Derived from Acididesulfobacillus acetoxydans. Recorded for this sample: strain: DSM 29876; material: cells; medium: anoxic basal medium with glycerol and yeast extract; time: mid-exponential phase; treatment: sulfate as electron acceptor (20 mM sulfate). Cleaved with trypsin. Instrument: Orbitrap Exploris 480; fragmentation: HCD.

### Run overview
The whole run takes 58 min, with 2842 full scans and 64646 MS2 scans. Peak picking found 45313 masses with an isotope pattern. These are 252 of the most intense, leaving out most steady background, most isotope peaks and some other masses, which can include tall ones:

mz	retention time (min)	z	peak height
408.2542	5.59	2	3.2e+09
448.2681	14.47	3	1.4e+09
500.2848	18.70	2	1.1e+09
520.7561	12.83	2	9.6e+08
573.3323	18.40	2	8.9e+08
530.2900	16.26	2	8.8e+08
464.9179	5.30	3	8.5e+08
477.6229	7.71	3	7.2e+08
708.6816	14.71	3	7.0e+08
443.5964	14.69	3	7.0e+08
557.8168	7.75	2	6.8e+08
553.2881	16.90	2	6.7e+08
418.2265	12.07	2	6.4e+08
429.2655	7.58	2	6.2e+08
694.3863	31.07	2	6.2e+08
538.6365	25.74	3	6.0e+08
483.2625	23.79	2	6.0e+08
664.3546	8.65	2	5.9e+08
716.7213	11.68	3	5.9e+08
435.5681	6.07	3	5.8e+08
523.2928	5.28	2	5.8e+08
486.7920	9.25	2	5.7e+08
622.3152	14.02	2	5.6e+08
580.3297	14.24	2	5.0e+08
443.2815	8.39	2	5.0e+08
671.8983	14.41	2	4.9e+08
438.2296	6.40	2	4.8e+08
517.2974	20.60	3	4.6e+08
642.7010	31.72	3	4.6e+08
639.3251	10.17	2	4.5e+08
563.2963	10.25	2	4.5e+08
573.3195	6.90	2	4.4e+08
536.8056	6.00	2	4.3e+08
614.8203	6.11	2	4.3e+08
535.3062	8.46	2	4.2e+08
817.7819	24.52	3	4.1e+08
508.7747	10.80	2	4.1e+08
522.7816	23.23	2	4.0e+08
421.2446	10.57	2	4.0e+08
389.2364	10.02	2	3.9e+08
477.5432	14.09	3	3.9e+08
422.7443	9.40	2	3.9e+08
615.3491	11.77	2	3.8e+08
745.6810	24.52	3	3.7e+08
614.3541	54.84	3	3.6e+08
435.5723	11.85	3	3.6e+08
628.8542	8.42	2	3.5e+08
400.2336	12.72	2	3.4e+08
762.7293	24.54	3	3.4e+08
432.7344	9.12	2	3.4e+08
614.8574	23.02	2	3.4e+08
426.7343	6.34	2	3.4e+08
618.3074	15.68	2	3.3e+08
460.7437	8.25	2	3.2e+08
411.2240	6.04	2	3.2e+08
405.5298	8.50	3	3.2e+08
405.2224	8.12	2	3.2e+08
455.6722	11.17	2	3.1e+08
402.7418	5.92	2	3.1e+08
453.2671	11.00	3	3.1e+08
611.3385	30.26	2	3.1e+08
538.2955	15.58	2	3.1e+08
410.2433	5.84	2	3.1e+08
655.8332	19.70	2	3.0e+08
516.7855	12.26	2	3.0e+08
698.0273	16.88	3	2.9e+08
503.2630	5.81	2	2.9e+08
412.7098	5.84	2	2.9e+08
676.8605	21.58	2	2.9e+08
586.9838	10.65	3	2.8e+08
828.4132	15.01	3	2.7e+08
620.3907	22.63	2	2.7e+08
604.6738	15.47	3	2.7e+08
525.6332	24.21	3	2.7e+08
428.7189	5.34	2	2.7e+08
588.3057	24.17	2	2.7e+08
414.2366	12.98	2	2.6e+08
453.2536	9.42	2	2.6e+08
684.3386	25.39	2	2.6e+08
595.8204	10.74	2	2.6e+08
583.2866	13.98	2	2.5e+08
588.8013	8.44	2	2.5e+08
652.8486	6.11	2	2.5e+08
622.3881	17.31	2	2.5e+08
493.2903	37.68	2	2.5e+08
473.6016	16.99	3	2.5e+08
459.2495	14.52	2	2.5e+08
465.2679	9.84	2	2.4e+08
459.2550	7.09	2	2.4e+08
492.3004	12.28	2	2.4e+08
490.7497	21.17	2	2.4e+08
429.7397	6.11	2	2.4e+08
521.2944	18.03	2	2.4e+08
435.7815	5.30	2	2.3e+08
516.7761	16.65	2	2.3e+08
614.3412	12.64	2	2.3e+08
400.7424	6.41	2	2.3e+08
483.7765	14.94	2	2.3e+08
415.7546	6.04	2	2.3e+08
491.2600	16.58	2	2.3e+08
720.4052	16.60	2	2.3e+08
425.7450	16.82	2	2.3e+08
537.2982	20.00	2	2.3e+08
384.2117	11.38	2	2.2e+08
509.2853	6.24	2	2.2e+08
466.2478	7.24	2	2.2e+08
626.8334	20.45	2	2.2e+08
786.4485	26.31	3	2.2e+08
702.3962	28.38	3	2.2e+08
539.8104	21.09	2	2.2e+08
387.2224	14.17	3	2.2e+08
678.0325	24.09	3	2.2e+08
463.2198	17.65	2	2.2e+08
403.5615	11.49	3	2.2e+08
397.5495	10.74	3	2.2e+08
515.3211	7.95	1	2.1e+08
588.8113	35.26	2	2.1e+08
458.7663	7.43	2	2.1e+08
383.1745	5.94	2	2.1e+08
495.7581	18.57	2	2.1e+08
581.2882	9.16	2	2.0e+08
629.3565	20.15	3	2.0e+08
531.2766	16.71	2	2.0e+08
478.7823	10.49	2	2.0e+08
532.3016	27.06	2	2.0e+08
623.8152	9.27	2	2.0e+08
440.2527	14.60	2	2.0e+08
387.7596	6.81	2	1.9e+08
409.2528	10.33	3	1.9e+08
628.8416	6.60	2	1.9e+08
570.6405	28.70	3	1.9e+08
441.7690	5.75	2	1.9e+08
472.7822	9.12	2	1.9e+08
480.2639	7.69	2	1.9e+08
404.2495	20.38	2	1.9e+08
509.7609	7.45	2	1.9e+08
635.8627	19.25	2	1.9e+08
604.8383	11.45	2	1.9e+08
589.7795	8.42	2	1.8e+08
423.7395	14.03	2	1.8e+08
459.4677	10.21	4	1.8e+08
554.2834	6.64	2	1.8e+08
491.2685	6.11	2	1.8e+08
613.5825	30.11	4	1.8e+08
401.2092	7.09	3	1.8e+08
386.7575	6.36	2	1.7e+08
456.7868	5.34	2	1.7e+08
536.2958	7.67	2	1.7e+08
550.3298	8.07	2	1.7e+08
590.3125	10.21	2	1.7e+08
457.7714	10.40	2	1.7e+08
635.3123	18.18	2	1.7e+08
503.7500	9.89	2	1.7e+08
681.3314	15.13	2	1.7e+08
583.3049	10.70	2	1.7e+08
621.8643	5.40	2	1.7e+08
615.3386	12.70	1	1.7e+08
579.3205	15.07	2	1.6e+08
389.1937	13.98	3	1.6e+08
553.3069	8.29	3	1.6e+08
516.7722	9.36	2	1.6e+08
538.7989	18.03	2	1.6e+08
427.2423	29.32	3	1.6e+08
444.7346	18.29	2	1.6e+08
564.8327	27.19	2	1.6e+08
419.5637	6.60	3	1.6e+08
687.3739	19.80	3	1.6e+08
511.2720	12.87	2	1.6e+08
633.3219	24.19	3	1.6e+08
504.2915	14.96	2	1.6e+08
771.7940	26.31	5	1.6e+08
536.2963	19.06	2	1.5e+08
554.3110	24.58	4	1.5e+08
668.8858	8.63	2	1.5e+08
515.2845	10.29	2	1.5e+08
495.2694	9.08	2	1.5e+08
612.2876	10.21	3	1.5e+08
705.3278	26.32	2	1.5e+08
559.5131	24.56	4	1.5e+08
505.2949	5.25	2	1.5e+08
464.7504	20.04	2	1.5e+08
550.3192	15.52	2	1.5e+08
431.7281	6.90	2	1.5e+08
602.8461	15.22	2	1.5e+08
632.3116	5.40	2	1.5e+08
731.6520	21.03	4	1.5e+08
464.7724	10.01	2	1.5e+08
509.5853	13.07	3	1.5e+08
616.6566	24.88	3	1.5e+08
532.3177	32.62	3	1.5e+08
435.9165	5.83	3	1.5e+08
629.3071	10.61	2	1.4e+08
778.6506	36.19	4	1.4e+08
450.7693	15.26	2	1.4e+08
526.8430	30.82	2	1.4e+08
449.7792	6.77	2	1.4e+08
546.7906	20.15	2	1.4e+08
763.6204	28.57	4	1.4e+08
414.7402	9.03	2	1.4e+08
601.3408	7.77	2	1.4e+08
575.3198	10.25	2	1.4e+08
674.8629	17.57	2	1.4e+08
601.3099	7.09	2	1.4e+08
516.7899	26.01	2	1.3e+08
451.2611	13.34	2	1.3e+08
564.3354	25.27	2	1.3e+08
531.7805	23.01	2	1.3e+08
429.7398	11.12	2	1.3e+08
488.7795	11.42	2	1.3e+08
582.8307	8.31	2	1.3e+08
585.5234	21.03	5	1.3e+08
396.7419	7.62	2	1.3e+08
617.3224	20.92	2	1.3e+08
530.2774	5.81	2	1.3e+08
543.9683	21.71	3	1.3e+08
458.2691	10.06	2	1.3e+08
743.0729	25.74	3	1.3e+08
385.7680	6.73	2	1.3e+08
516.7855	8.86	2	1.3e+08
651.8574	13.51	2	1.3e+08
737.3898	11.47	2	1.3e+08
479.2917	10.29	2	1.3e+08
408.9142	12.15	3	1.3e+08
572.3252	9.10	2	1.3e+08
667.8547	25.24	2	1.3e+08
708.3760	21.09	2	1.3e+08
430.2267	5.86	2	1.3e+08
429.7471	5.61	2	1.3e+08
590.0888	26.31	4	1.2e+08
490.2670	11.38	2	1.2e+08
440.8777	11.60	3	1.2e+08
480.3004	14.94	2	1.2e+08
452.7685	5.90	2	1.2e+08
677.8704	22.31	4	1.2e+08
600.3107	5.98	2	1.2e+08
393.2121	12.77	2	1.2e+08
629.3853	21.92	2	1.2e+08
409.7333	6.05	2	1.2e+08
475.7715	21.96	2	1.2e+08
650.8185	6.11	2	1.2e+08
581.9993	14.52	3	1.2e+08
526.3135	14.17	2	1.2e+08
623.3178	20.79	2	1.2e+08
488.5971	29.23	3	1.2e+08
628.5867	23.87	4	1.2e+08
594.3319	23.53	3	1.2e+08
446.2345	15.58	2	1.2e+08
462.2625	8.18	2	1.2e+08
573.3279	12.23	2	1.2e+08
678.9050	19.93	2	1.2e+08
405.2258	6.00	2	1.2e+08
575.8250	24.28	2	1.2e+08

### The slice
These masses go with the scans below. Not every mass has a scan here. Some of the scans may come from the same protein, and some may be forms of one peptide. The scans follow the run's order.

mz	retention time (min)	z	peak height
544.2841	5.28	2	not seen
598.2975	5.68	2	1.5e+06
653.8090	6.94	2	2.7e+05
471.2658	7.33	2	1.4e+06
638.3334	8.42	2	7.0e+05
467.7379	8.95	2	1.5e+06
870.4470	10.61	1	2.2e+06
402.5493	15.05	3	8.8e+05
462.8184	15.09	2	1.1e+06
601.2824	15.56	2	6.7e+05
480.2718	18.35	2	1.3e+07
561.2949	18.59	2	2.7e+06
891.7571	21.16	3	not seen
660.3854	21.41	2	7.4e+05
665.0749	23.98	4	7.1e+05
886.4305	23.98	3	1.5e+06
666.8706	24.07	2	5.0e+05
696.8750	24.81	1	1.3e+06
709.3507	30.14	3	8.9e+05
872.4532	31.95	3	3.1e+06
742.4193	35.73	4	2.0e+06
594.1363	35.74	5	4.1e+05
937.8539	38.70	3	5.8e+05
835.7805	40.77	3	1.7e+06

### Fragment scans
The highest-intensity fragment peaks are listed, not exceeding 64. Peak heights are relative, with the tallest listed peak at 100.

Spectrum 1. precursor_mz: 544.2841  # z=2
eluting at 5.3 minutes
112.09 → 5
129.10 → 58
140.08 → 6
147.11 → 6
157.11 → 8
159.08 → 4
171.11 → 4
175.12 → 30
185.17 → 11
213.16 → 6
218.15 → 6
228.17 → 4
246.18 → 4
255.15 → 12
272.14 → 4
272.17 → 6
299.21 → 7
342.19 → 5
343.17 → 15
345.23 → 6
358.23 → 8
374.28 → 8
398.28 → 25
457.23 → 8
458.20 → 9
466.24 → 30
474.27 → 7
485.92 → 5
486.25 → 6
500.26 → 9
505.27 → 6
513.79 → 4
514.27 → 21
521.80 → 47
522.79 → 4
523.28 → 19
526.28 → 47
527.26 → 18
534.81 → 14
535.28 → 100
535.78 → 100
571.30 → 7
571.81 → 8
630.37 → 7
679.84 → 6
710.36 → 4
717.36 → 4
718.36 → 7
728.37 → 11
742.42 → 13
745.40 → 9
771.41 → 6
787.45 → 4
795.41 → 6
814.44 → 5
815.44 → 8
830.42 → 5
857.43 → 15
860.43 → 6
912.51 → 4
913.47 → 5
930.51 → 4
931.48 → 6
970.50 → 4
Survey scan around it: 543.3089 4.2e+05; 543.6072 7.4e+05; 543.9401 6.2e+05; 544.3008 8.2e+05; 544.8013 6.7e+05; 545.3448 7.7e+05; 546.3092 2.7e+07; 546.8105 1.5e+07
Match: ARDDRELGR [0.95]
Peaks accounted for: 112.09 (immonium R-NH3), 157.11 (y1-H2O), 175.12 (y1), 343.17 (b3), 345.23 (y3), 457.23 (b8²⁺), 458.20 (b4), 474.27 (y4), 500.26 (y8-NH3²⁺), 535.28 (prec-H2O²⁺), 535.78 (prec-NH3²⁺), 630.37 (y5), 728.37 (y6-NH3), 745.40 (y6), 860.43 (y7), 913.47 (b8)

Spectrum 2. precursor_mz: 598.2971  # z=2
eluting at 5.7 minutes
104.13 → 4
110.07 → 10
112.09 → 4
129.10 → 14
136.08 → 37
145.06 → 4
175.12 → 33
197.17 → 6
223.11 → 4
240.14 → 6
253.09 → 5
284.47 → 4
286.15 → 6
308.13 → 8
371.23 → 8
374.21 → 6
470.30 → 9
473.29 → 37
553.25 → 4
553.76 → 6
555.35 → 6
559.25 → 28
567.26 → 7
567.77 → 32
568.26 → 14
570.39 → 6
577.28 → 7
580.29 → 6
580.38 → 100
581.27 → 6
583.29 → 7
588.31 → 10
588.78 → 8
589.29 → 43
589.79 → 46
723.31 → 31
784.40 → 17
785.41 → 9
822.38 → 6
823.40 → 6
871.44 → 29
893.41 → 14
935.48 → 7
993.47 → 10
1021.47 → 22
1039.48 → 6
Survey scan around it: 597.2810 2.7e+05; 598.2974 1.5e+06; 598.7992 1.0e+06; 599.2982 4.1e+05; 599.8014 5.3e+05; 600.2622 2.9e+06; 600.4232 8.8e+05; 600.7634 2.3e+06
Match: SGYSGRDVAQR [0.99]
Peaks accounted for: 112.09 (immonium R-NH3), 136.08 (immonium Y), 145.06 (b2), 175.12 (y1), 286.15 (y2-NH3), 308.13 (b3), 374.21 (y3), 473.29 (y4), 588.31 (y5), 589.29 (prec-H2O²⁺), 589.79 (prec-NH3²⁺), 723.31 (b7), 784.40 (y7-NH3), 822.38 (b8), 871.44 (y8-NH3), 893.41 (b9), 993.47 (a10), 1021.47 (b10)

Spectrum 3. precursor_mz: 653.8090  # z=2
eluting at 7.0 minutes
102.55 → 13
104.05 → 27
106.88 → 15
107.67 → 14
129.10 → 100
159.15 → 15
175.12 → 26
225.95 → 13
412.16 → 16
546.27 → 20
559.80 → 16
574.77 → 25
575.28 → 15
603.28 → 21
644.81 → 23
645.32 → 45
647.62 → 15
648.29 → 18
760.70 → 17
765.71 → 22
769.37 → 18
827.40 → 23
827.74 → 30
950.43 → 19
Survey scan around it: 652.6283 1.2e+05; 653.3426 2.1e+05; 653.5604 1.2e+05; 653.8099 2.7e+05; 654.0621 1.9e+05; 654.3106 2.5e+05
Match: unidentified

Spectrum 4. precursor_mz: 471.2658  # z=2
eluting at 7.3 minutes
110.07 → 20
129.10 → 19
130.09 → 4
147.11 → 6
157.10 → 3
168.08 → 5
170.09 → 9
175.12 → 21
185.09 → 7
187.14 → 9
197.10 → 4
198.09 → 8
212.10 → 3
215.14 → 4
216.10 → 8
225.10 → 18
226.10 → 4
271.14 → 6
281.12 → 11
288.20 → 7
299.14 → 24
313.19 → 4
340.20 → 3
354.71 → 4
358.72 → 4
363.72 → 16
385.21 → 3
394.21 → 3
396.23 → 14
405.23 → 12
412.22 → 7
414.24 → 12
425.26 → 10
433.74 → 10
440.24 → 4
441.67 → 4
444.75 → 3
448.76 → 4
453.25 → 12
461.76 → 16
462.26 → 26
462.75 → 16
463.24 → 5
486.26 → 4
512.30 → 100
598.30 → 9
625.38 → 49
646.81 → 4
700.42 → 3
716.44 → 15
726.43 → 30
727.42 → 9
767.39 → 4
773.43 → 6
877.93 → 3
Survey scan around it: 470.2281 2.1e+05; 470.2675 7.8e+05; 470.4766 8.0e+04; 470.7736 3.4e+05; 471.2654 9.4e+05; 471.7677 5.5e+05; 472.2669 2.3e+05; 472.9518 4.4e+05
Match: GGTTISHLR [0.99]
Peaks accounted for: 110.07 (immonium H), 175.12 (y1), 187.14 (int TI-CO), 197.10 (int SH-CO), 198.09 (b3-H2O), 215.14 (int TI), 216.10 (b3), 225.10 (int SH), 288.20 (y2), 299.14 (b4-H2O), 313.19 (y5²⁺), 354.71 (y6-H2O²⁺), 363.72 (y6²⁺), 405.23 (y7-H2O²⁺), 412.22 (b5-H2O), 414.24 (y7²⁺), 425.26 (y3), 433.74 (y8-H2O²⁺), 462.26 (prec-H2O²⁺), 462.75 (prec-NH3²⁺), 512.30 (y4), 625.38 (y5), 726.43 (y6), 767.39 (b8)

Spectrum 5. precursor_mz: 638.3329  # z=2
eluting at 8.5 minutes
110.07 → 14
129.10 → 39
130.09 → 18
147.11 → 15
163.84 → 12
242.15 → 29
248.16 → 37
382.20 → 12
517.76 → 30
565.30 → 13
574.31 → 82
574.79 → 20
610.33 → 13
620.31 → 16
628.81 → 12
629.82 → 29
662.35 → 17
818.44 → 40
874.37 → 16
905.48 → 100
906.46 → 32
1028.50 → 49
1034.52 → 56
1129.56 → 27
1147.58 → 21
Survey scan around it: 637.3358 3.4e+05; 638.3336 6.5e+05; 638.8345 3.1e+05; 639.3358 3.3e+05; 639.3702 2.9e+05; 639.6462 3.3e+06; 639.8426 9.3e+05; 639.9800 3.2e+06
Match: GALESGVREETK [0.99]
Peaks accounted for: 129.10 (y1-H2O), 130.09 (y1-NH3), 147.11 (y1), 242.15 (b3), 248.16 (y2), 517.76 (y9²⁺), 565.30 (y10-H2O²⁺), 574.31 (y10²⁺), 629.82 (prec-NH3²⁺), 662.35 (y5), 818.44 (y7), 905.48 (y8), 1028.50 (b10), 1034.52 (y9), 1129.56 (b11), 1147.58 (y10)

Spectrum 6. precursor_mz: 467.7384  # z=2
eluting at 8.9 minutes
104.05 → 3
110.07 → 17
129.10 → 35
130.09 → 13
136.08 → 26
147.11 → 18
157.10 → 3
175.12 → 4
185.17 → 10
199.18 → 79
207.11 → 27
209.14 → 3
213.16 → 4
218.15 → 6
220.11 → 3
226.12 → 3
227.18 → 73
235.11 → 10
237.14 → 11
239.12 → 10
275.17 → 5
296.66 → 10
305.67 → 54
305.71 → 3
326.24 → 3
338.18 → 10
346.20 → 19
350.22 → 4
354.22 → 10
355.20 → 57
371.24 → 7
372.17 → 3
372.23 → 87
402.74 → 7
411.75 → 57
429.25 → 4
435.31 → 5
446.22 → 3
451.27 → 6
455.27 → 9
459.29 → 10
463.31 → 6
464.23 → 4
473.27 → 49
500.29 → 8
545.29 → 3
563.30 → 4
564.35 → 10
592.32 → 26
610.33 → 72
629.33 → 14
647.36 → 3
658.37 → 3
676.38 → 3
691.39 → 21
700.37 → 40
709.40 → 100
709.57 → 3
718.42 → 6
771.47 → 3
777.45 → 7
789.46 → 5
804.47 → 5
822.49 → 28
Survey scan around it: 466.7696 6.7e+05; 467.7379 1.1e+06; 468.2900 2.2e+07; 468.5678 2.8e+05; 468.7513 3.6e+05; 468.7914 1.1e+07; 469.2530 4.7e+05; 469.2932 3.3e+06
Match: AYAEEPVR [0.90]
Peaks accounted for: 136.08 (immonium Y), 175.12 (y1), 207.11 (a2), 235.11 (b2), 354.22 (y3-NH3), 371.24 (y3), 500.29 (y4), 629.33 (y5), 700.37 (y6)
Looks chimeric with: ILVHTPGAK/2 at m/z 468.29, with 147.11 (y1), 218.15 (y2), 227.18 (b2), 275.17 (y3), 326.24 (b3), 372.23 (y4), 463.31 (b4), 473.27 (y5), 564.35 (b5), 610.33 (y6), 709.40 (y7), 789.46 (b8), 822.49 (y8)

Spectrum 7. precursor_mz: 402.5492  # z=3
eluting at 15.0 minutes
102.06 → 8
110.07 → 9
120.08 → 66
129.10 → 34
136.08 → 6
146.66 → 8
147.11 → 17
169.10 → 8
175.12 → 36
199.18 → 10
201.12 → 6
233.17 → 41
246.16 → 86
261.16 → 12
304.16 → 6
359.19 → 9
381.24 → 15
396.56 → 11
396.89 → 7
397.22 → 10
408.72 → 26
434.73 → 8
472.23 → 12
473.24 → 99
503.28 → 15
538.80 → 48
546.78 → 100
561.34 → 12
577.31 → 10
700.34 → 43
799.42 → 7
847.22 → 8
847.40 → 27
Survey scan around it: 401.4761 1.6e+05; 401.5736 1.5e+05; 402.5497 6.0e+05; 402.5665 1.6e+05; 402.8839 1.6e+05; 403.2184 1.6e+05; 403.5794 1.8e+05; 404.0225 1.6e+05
Match: LFEVAERDAR [0.99]
Peaks accounted for: 102.06 (immonium E), 120.08 (immonium F), 175.12 (y1), 233.17 (a2), 246.16 (y2), 261.16 (b2), 359.19 (y6²⁺), 408.72 (y7²⁺), 472.23 (b8-NH3²⁺), 473.24 (y8²⁺), 546.78 (y9²⁺), 700.34 (y6-NH3), 799.42 (y7-NH3)

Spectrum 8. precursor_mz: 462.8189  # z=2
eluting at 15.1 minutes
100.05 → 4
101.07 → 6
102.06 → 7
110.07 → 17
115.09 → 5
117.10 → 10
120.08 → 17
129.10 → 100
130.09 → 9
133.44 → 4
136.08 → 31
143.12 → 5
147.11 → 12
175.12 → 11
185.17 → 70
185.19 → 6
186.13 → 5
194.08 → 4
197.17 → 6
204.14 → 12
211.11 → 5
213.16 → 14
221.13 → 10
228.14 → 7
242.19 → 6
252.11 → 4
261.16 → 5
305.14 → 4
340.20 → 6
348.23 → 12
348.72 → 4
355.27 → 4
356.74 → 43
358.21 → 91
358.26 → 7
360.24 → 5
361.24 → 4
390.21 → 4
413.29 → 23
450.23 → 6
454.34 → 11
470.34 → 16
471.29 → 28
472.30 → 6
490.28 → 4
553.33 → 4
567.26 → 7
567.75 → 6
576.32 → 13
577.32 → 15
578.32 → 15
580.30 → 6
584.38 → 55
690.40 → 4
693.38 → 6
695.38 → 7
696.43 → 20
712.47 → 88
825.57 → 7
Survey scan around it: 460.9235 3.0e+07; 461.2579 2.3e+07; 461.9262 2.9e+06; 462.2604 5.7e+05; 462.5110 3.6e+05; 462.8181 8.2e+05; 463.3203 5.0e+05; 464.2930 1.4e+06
Match: VIKLLPGGK [0.99]
Peaks accounted for: 129.10 (y1-H2O), 130.09 (y1-NH3), 147.11 (y1), 185.17 (a2), 204.14 (y2), 213.16 (b2), 242.19 (int IK), 261.16 (y3), 340.20 (y4-H2O), 348.23 (y7-NH3²⁺), 355.27 (int IKL), 356.74 (y7²⁺), 358.21 (y4), 413.29 (y8²⁺), 454.34 (b4), 471.29 (y5), 584.38 (y6), 712.47 (y7), 825.57 (y8)

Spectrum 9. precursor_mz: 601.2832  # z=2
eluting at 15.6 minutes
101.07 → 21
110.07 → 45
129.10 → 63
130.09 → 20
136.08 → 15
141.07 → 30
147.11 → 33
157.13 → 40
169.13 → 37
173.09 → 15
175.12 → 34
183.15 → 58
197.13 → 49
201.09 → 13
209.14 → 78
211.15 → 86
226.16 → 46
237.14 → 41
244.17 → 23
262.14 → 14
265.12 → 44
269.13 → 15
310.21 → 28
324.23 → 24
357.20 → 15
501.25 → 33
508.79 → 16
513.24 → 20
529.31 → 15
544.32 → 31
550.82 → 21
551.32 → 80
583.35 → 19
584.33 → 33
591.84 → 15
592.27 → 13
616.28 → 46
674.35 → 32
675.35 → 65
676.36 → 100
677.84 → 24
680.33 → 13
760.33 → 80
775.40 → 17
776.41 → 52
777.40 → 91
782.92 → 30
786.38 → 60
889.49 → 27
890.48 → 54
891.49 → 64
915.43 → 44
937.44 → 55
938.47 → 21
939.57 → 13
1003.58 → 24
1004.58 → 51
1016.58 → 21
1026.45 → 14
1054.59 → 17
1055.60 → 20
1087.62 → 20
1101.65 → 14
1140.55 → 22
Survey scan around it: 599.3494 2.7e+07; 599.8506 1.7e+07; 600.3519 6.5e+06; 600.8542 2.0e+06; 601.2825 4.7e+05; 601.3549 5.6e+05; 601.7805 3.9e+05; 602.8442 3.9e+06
Match: GTQEGIDYYR [0.90]
Peaks accounted for: 101.07 (immonium Q), 136.08 (immonium Y), 141.07 (b2-H2O), 175.12 (y1), 269.13 (b3-H2O), 501.25 (y3), 513.24 (y8-H2O²⁺), 592.27 (prec-H2O²⁺), 616.28 (y4), 786.38 (y6), 915.43 (y7), 1026.45 (y8-NH3)

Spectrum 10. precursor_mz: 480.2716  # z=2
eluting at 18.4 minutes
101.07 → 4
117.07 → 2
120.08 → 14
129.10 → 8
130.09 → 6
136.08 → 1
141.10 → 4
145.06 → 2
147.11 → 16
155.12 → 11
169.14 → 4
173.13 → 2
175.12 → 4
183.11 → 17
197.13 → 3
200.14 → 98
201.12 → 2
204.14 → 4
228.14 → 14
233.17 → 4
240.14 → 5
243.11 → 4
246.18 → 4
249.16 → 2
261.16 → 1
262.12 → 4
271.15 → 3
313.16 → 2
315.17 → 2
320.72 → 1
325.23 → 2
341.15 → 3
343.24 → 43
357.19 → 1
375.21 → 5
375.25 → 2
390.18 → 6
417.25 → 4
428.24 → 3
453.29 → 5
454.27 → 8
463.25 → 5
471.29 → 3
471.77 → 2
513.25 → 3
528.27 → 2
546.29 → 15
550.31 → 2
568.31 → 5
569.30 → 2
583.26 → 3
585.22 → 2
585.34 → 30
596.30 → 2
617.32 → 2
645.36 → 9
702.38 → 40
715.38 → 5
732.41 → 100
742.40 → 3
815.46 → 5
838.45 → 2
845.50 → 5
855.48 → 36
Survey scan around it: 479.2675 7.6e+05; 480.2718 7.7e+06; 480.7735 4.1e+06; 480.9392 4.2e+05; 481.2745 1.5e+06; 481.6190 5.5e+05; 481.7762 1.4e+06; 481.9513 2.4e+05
Match: NLFNQPVK [0.99]
Peaks accounted for: 101.07 (immonium Q), 120.08 (immonium F), 129.10 (y1-H2O), 130.09 (y1-NH3), 147.11 (y1), 169.14 (int PV-CO), 197.13 (int PV), 200.14 (a2), 228.14 (b2), 233.17 (int LF-CO), 243.11 (int NQ), 246.18 (y2), 261.16 (int LF), 262.12 (int FN), 325.23 (y3-H2O), 343.24 (y3), 357.19 (b3-H2O), 375.21 (b3), 390.18 (int FNQ), 454.27 (y4-NH3), 568.31 (y5-NH3), 585.34 (y5), 715.38 (y6-NH3), 732.41 (y6)
Looks chimeric with: GSLGVELER/2 at m/z 480.27, with 145.06 (b2), 175.12 (y1), 315.17 (b4), 417.25 (y3), 546.29 (y4), 645.36 (y5), 702.38 (y6), 815.46 (y7)

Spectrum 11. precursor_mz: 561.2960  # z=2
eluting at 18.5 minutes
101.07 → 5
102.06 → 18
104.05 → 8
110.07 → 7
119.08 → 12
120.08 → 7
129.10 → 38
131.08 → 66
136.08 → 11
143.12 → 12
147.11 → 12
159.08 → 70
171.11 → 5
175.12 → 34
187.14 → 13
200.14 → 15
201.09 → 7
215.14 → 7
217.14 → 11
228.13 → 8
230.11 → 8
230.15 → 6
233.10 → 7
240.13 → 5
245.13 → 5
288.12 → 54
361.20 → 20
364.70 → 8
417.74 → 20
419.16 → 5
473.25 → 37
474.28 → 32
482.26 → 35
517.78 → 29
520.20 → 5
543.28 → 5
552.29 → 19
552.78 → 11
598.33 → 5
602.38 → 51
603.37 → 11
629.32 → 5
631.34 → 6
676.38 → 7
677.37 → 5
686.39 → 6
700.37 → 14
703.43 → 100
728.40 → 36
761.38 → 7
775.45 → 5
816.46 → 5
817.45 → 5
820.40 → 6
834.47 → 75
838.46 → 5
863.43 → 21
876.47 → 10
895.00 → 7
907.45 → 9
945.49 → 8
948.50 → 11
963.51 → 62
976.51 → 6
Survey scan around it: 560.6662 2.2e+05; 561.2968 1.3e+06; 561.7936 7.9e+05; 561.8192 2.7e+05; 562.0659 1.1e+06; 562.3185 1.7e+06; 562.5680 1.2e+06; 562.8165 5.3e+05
Match: SAEMTKLWR [0.99]
Peaks accounted for: 102.06 (immonium E), 104.05 (immonium M), 131.08 (a2), 159.08 (b2), 175.12 (y1), 201.09 (int AE), 233.10 (int MT), 288.12 (b3), 361.20 (y2), 417.74 (y6²⁺), 419.16 (b4), 473.25 (y7-H2O²⁺), 474.28 (y3), 482.26 (y7²⁺), 517.78 (y8²⁺), 520.20 (b5), 552.29 (prec-H2O²⁺), 552.78 (prec-NH3²⁺), 602.38 (y4), 703.43 (y5), 816.46 (y6-H2O), 817.45 (y6-NH3), 834.47 (y6), 963.51 (y7)

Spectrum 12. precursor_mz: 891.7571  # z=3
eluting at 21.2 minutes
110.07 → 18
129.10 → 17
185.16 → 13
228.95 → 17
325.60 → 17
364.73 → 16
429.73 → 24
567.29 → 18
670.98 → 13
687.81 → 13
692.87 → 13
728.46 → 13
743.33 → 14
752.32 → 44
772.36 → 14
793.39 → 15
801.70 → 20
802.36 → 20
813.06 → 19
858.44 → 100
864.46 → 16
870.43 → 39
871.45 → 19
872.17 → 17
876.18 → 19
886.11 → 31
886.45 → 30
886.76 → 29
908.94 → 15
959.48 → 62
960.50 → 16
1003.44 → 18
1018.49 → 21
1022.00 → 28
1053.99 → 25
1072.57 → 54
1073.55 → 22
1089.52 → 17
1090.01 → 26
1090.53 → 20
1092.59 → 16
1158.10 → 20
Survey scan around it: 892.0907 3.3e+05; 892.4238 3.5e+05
Match: TAVSHAAAGADM[Oxidation]VAPSDMMDGRVGAIR [0.25] or TAVSHAAAGADMVAPSDM[Oxidation]MDGRVGAIR [0.20] or TAVSHAAAGADMVAPSDMM[Oxidation]DGRVGAIR [0.15]
Peaks accounted for (best match): 110.07 (immonium H), 364.73 (y7²⁺), 567.29 (b6), 728.46 (y7), 870.43 (prec-CH4SO³⁺), 1018.49 (y20²⁺), 1022.00 (y21-CH4SO²⁺), 1053.99 (y21²⁺), 1089.52 (y22²⁺), 1090.01 (y22²⁺ M+1)
Looks chimeric with: SKESADGGEAAGGGEAEVLTPEEQLSR/3 at m/z 892.09, with 858.44 (y7), 959.48 (y8), 1003.44 (b11), 1072.57 (y9)

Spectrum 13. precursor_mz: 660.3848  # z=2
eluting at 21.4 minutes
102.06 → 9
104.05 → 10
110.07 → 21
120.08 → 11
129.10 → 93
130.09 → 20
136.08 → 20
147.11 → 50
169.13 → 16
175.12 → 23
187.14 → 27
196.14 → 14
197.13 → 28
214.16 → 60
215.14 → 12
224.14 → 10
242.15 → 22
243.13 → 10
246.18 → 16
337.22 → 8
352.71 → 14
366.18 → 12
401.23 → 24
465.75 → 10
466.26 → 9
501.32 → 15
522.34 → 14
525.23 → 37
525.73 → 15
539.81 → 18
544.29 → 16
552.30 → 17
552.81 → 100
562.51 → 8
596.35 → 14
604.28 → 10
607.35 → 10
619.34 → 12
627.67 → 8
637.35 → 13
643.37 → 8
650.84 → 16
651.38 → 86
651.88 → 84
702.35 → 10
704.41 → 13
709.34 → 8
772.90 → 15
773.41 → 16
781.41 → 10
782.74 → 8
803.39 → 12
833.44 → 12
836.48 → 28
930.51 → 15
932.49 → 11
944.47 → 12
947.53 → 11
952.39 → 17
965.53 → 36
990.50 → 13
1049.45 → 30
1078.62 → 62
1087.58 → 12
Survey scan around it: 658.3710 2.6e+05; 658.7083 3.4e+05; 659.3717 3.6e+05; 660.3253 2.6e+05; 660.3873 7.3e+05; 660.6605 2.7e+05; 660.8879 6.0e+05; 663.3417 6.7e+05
Match: QILEAKDYLVK [0.99]
Peaks accounted for: 102.06 (immonium E), 129.10 (y1-H2O), 130.09 (y1-NH3), 136.08 (immonium Y), 147.11 (y1), 214.16 (a2), 215.14 (int LE-CO), 224.14 (b2-H2O), 242.15 (b2), 243.13 (int LE), 246.18 (y2), 337.22 (b3-H2O), 466.26 (b4-H2O), 522.34 (y4), 539.81 (y9²⁺), 596.35 (y10²⁺), 619.34 (y5-H2O), 637.35 (y5), 651.38 (prec-H2O²⁺), 651.88 (prec-NH3²⁺), 781.41 (b7-NH3), 836.48 (y7), 944.47 (b8-NH3), 947.53 (y8-H2O), 965.53 (y8), 1078.62 (y9)

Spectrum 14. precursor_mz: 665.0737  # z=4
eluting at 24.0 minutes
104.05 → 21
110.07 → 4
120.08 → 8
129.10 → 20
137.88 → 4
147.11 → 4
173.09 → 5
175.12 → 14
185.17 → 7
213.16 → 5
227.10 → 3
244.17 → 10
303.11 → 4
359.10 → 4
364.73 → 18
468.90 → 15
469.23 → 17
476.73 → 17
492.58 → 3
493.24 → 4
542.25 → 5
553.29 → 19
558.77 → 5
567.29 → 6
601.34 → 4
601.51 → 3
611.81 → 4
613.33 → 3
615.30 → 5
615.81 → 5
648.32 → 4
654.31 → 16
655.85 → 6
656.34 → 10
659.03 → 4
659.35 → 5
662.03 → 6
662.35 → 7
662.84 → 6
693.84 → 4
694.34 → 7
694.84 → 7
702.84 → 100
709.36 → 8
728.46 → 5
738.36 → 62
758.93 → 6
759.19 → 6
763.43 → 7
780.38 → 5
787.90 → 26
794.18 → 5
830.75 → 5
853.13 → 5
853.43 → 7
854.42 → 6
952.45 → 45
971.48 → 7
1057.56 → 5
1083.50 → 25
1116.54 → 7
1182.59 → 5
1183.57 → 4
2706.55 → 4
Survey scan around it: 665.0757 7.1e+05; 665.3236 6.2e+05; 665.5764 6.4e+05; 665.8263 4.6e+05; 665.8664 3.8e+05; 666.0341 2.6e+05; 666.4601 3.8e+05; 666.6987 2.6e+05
Match: TAVSHAAAGADMVAPSDMMDGRVGAIR [0.90]
Peaks accounted for: 104.05 (immonium M), 110.07 (immonium H), 173.09 (b2), 175.12 (y1), 244.17 (a3), 364.73 (y7²⁺), 468.90 (y13³⁺), 469.23 (y13³⁺ M+1), 476.73 (b11²⁺), 492.58 (y14³⁺), 542.25 (b12²⁺), 553.29 (y10²⁺), 567.29 (b6), 654.31 (y12²⁺), 693.84 (y13-H2O²⁺), 694.34 (y13-NH3²⁺), 694.84 (y13-NH3²⁺ M+1), 702.84 (y13²⁺), 709.36 (b8), 728.46 (y7), 738.36 (y14²⁺), 787.90 (y15²⁺), 853.43 (y16²⁺), 952.45 (b11), 1083.50 (b12), 1182.59 (b13)

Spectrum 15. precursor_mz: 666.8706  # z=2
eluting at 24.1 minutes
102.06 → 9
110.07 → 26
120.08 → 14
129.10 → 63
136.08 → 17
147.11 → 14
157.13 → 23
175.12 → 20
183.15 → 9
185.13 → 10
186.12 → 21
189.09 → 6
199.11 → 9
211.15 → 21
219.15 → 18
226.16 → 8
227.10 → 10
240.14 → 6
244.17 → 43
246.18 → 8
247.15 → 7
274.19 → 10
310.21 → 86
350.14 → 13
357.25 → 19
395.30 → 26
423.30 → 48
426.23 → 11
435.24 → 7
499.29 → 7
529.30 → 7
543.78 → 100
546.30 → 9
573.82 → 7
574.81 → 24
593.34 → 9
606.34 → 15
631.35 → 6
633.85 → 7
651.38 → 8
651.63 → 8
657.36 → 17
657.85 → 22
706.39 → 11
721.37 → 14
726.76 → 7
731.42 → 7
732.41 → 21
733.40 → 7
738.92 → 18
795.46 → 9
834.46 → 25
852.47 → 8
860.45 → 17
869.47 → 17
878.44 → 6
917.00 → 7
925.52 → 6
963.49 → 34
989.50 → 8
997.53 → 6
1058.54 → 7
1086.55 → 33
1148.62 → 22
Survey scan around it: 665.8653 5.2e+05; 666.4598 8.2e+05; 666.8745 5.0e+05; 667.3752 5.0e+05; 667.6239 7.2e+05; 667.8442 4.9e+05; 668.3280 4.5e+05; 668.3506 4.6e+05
Match: AIGKELDGLNFR [0.99]
Peaks accounted for: 102.06 (immonium E), 120.08 (immonium F), 157.13 (a2), 175.12 (y1), 185.13 (b2), 499.29 (b5), 546.30 (y9²⁺), 574.81 (y10²⁺), 606.34 (y5), 631.35 (y11²⁺), 721.37 (y6), 834.46 (y7), 963.49 (y8), 1148.62 (y10)

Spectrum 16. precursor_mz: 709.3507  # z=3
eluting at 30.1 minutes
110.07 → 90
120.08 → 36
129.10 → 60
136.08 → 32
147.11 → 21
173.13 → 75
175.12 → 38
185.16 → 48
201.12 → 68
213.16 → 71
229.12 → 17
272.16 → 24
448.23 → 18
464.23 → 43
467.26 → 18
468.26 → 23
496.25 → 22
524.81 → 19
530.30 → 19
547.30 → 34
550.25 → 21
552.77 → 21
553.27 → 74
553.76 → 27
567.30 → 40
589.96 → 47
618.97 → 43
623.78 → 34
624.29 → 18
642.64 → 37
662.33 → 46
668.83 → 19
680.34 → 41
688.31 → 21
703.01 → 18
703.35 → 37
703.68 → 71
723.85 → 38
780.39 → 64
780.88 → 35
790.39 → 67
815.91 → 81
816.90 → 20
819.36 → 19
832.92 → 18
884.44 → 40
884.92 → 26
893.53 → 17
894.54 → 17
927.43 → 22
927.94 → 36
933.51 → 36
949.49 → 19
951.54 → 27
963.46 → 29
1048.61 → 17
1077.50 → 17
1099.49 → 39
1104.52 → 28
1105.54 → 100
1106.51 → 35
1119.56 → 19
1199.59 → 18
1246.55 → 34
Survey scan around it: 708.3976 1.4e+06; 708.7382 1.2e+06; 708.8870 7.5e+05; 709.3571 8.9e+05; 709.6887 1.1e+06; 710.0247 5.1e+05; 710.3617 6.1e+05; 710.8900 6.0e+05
Match: SLASHALSIFGDHQDVMAAR [0.90]
Peaks accounted for: 110.07 (immonium H), 120.08 (immonium F), 173.13 (a2), 175.12 (y1), 201.12 (b2), 272.16 (b3), 448.23 (y4), 464.23 (y8²⁺), 468.26 (a5), 496.25 (b5), 547.30 (y5), 550.25 (y10²⁺), 567.30 (b6), 618.97 (y17³⁺), 623.78 (y11²⁺), 642.64 (y18³⁺), 662.33 (y6), 668.83 (b13²⁺), 680.34 (y19³⁺), 703.35 (prec-H2O³⁺), 703.68 (prec-NH3³⁺), 723.85 (y13²⁺), 780.39 (y14²⁺), 790.39 (y7), 815.91 (y15²⁺), 884.44 (y16²⁺), 927.43 (y8), 927.94 (y17²⁺), 963.46 (y18²⁺), 1099.49 (y10), 1199.59 (b12), 1246.55 (y11)

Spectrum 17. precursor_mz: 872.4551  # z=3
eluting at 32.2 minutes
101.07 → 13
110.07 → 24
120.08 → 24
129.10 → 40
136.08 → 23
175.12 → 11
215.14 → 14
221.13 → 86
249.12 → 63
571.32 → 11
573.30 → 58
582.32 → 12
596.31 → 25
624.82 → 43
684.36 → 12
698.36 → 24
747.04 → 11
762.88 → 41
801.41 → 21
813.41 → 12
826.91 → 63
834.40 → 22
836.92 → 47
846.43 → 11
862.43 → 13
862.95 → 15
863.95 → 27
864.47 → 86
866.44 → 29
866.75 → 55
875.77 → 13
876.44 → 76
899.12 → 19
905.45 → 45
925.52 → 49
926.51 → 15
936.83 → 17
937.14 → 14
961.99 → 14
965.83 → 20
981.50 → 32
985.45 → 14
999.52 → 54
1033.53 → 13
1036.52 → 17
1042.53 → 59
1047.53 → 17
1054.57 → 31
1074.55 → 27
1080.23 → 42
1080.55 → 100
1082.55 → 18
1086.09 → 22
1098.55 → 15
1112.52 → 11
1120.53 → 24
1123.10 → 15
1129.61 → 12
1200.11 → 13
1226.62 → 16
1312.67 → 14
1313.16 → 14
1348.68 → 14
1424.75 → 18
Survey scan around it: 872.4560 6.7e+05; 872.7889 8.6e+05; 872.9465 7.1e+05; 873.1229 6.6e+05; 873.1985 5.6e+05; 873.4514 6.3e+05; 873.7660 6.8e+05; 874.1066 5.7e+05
Match: VGAIREALDEHGFEQVPIMAYAAK [0.90]
Peaks accounted for: 101.07 (immonium Q), 110.07 (immonium H), 120.08 (immonium F), 129.10 (a2), 136.08 (immonium Y), 596.31 (b11²⁺), 624.82 (b12²⁺), 684.36 (y12²⁺), 698.36 (b13²⁺), 762.88 (b14²⁺), 826.91 (b15²⁺), 836.92 (y15-H2O²⁺), 864.47 (y8), 866.44 (prec-H2O³⁺), 876.44 (b16²⁺), 925.52 (b9), 981.50 (b18²⁺), 1054.57 (b10), 1082.55 (b20²⁺), 1226.62 (b23-NH3²⁺), 1424.75 (y13)

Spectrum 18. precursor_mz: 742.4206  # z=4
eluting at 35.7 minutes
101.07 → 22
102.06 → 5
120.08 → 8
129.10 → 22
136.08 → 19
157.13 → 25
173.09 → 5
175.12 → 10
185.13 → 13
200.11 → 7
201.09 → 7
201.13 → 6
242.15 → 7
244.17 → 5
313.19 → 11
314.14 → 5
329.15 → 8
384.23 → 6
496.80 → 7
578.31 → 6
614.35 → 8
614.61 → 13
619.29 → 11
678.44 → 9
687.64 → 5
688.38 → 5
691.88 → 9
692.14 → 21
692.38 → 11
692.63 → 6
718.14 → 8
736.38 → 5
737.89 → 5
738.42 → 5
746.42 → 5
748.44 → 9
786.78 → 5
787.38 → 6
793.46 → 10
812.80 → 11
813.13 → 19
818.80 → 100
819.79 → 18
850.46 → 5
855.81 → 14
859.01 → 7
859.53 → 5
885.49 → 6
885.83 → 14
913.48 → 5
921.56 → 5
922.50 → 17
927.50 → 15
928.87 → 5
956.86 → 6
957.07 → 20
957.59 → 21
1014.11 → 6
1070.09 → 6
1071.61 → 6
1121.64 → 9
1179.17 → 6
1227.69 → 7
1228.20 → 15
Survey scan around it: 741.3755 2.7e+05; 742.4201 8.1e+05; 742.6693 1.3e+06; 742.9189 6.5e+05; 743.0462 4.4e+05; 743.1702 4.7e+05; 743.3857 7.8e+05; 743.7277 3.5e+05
Match: ALQAEPDTNNPVLKQILEAKDYLVKR [0.99]
Peaks accounted for: 101.07 (immonium Q), 102.06 (immonium E), 136.08 (immonium Y), 157.13 (a2), 173.09 (int AE-CO), 175.12 (y1), 185.13 (b2), 200.11 (int QA), 201.09 (int AE), 242.15 (int LQ), 313.19 (b3), 314.14 (int PDT), 329.15 (int QAE), 384.23 (b4), 496.80 (y8²⁺), 678.44 (y5), 737.89 (b14-NH3²⁺), 793.46 (y6), 818.80 (y21³⁺), 859.01 (y14²⁺), 885.49 (y23³⁺), 885.83 (y23³⁺ M+1), 921.56 (y7), 957.07 (y16²⁺), 1014.11 (y17²⁺), 1121.64 (y9), 1179.17 (y20²⁺), 1227.69 (y21²⁺), 1228.20 (y21²⁺ M+1)

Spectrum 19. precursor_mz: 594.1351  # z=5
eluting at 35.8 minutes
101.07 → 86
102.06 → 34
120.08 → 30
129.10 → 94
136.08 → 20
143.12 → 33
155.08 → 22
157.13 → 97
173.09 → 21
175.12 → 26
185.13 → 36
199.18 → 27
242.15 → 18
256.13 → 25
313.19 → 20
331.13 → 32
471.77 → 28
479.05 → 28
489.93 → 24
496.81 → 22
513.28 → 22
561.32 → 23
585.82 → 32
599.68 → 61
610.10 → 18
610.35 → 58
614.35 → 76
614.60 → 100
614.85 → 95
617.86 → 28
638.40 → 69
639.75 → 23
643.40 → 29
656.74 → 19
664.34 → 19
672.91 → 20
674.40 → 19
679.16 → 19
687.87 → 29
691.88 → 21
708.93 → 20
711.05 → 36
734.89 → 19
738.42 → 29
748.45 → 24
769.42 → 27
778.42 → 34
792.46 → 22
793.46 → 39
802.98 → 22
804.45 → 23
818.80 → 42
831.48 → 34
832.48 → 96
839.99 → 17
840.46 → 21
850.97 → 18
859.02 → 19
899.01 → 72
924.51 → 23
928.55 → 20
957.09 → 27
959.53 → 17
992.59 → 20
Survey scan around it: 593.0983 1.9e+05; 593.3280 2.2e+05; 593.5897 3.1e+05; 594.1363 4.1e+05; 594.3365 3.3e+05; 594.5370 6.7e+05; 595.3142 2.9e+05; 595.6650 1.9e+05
The same neutral mass as scan 18, in a different charge state and at about the same time. The peaks in common include that scan's b2, b3, y1, y6, y8²⁺, y14²⁺, y16²⁺ and y21³⁺.
Match: ALQAEPDTNNPVLKQILEAKDYLVKR [0.90]
Peaks accounted for: 101.07 (immonium Q), 102.06 (immonium E), 136.08 (immonium Y), 157.13 (a2), 175.12 (y1), 185.13 (b2), 313.19 (b3), 331.13 (int DTN), 496.81 (y8²⁺), 513.28 (b5), 561.32 (y9²⁺), 617.86 (y10²⁺), 638.40 (y16³⁺), 674.40 (y11²⁺), 738.42 (y12²⁺), 793.46 (y6), 818.80 (y21³⁺), 859.02 (y14²⁺), 957.09 (y16²⁺), 992.59 (y8)

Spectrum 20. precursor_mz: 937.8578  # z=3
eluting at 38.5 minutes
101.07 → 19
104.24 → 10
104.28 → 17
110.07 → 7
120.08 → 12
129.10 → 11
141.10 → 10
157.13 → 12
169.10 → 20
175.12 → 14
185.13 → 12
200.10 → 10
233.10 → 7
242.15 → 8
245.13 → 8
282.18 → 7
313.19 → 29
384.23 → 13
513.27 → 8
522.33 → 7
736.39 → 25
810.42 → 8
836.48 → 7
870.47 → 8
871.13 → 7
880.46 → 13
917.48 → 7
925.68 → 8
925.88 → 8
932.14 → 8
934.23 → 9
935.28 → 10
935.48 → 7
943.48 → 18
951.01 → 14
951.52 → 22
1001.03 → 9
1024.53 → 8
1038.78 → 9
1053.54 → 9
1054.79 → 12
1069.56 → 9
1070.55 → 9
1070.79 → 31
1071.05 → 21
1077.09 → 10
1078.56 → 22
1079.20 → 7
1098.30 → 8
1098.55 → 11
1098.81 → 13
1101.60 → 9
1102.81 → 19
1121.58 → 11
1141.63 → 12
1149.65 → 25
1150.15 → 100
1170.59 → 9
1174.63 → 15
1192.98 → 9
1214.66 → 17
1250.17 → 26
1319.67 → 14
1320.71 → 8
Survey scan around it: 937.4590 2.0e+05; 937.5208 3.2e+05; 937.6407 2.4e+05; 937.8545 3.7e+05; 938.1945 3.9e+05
Match: ALQAEPDTN[Deamidated]NPVLKQILEAKDYLVK [0.40] or ALQAEPDTNN[Deamidated]PVLKQILEAKDYLVK [0.25] or ALQAEPDTNNPVLKQILEAKDYLVK at M+1 [0.10] or ALQAEPDTNNPVLKQ[Deamidated]ILEAKDYLVK [0.10]
Peaks accounted for (best match): 101.07 (immonium Q), 129.10 (y1-H2O), 157.13 (a2), 185.13 (b2), 313.19 (b3), 384.23 (b4), 513.27 (b5), 522.33 (y4), 836.48 (y7), 1101.60 (y19²⁺), 1141.63 (y20-NH3²⁺), 1150.15 (y20²⁺), 1214.66 (y21²⁺), 1250.17 (y22²⁺)

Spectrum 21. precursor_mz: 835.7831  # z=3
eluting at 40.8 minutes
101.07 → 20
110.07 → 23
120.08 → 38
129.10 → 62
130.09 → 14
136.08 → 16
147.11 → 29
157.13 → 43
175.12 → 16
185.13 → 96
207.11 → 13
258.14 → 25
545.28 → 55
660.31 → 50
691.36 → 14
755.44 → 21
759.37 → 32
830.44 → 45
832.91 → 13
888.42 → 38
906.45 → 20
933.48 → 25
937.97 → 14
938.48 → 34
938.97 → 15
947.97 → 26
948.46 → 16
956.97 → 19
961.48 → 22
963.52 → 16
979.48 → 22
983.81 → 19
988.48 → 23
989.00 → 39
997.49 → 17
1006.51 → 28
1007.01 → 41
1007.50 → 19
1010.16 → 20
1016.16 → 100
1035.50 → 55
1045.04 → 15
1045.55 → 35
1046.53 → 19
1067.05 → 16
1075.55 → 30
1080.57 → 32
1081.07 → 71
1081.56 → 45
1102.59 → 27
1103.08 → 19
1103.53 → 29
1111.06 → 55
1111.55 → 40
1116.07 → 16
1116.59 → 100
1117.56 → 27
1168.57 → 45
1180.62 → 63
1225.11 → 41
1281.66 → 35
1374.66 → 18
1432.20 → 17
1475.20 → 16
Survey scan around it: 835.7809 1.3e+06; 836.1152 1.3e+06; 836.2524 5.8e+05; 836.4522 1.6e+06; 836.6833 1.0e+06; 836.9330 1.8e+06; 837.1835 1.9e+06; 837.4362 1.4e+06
Match: AYAEEPVRNRVEAFLETLAAQK [0.90]
Peaks accounted for: 101.07 (immonium Q), 120.08 (immonium F), 129.10 (y1-H2O), 130.09 (y1-NH3), 136.08 (immonium Y), 147.11 (y1), 207.11 (a2), 258.14 (y2-NH3), 937.97 (b16²⁺), 979.48 (b17-H2O²⁺), 988.48 (b17²⁺), 1045.04 (b18²⁺), 1080.57 (b19²⁺), 1081.07 (b19²⁺ M+1), 1116.07 (b20²⁺), 1168.57 (b10-H2O)

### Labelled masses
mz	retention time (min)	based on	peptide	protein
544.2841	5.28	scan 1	ARDDRELGR	Benzoyl-CoA reductase subunit B (A0A8S0VWT2)
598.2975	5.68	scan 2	SGYSGRDVAQR	Activator of (R)-2-hydroxyglutaryl-CoA dehydratase (A0A8S0WNB9)
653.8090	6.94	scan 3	unknown	-
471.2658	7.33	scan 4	GGTTISHLR	Pyruvate:ferredoxin oxidoreductase (A0A8S0WWS8)
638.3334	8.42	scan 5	GALESGVREETK	Pyruvate:ferredoxin oxidoreductase (A0A8S0WWS8)
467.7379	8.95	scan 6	AYAEEPVR	Benzoyl-CoA reductase subunit B (A0A8S0VWT2)
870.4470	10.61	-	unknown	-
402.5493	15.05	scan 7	LFEVAERDAR	Pyruvate:ferredoxin oxidoreductase (A0A8S0WWS8)
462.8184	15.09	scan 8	VIKLLPGGK	Activator of (R)-2-hydroxyglutaryl-CoA dehydratase (A0A8S0WNB9)
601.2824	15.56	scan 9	GTQEGIDYYR	Benzoyl-CoA reductase subunit B (A0A8S0VWT2)
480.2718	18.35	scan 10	NLFNQPVK	Pyruvate:ferredoxin oxidoreductase (A0A8S0WWS8)
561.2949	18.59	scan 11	SAEMTKLWR	Benzoyl-CoA reductase subunit B (A0A8S0VWT2)
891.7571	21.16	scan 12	TAVSHAAAGADM[Oxidation]VAPSDMMDGRVGAIR (only a guess)	Delta-aminolevulinic acid dehydratase (A0A8S0WGB8), if the peptide is right
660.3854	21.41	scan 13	QILEAKDYLVK	Pyruvate:ferredoxin oxidoreductase (A0A8S0WWS8)
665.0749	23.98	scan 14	TAVSHAAAGADMVAPSDMMDGRVGAIR	Delta-aminolevulinic acid dehydratase (A0A8S0WGB8)
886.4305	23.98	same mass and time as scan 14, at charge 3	TAVSHAAAGADMVAPSDMMDGRVGAIR	Delta-aminolevulinic acid dehydratase (A0A8S0WGB8)
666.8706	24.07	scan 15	AIGKELDGLNFR	Pyruvate:ferredoxin oxidoreductase (A0A8S0WWS8)
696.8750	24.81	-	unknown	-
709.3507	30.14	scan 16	SLASHALSIFGDHQDVMAAR	Pyruvate:ferredoxin oxidoreductase (A0A8S0WWS8)
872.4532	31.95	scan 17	VGAIREALDEHGFEQVPIMAYAAK	Delta-aminolevulinic acid dehydratase (A0A8S0WGB8)
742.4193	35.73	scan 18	ALQAEPDTNNPVLKQILEAKDYLVKR	Pyruvate:ferredoxin oxidoreductase (A0A8S0WWS8)
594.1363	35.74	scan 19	ALQAEPDTNNPVLKQILEAKDYLVKR	Pyruvate:ferredoxin oxidoreductase (A0A8S0WWS8)
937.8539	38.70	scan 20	ALQAEPDTN[Deamidated]NPVLKQILEAKDYLVK (uncertain)	Pyruvate:ferredoxin oxidoreductase (A0A8S0WWS8)
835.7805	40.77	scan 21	AYAEEPVRNRVEAFLETLAAQK	Benzoyl-CoA reductase subunit B (A0A8S0VWT2)

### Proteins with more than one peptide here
- Scans 1, 6, 9, 11 and 21: 5 peptides of Benzoyl-CoA reductase subunit B (DEACI_1856, A0A8S0VWT2). These scans cover residues 183-191, 196-204, 234-243 and 388-409 of its 409 residues.
- Scans 2 and 8: 2 peptides of Activator of (R)-2-hydroxyglutaryl-CoA dehydratase (DEACI_1857, A0A8S0WNB9). These scans cover residues 34-44 and 109-117 of its 259 residues.
- Scans 4, 5, 7, 10, 13, 15, 16, 18, 19 and 20: 9 peptides of Pyruvate:ferredoxin oxidoreductase (DEACI_1074, A0A8S0WWS8). These scans cover residues 50-57, 115-134, 460-468, 728-739, 898-909, 935-960 and 1153-1162 of its 1179 residues.
- Scans 14 and 17: 2 peptides of Delta-aminolevulinic acid dehydratase (DEACI_2420, A0A8S0WGB8). These scans cover residues 149-194 of its 324 residues. Scan 12 may belong here too.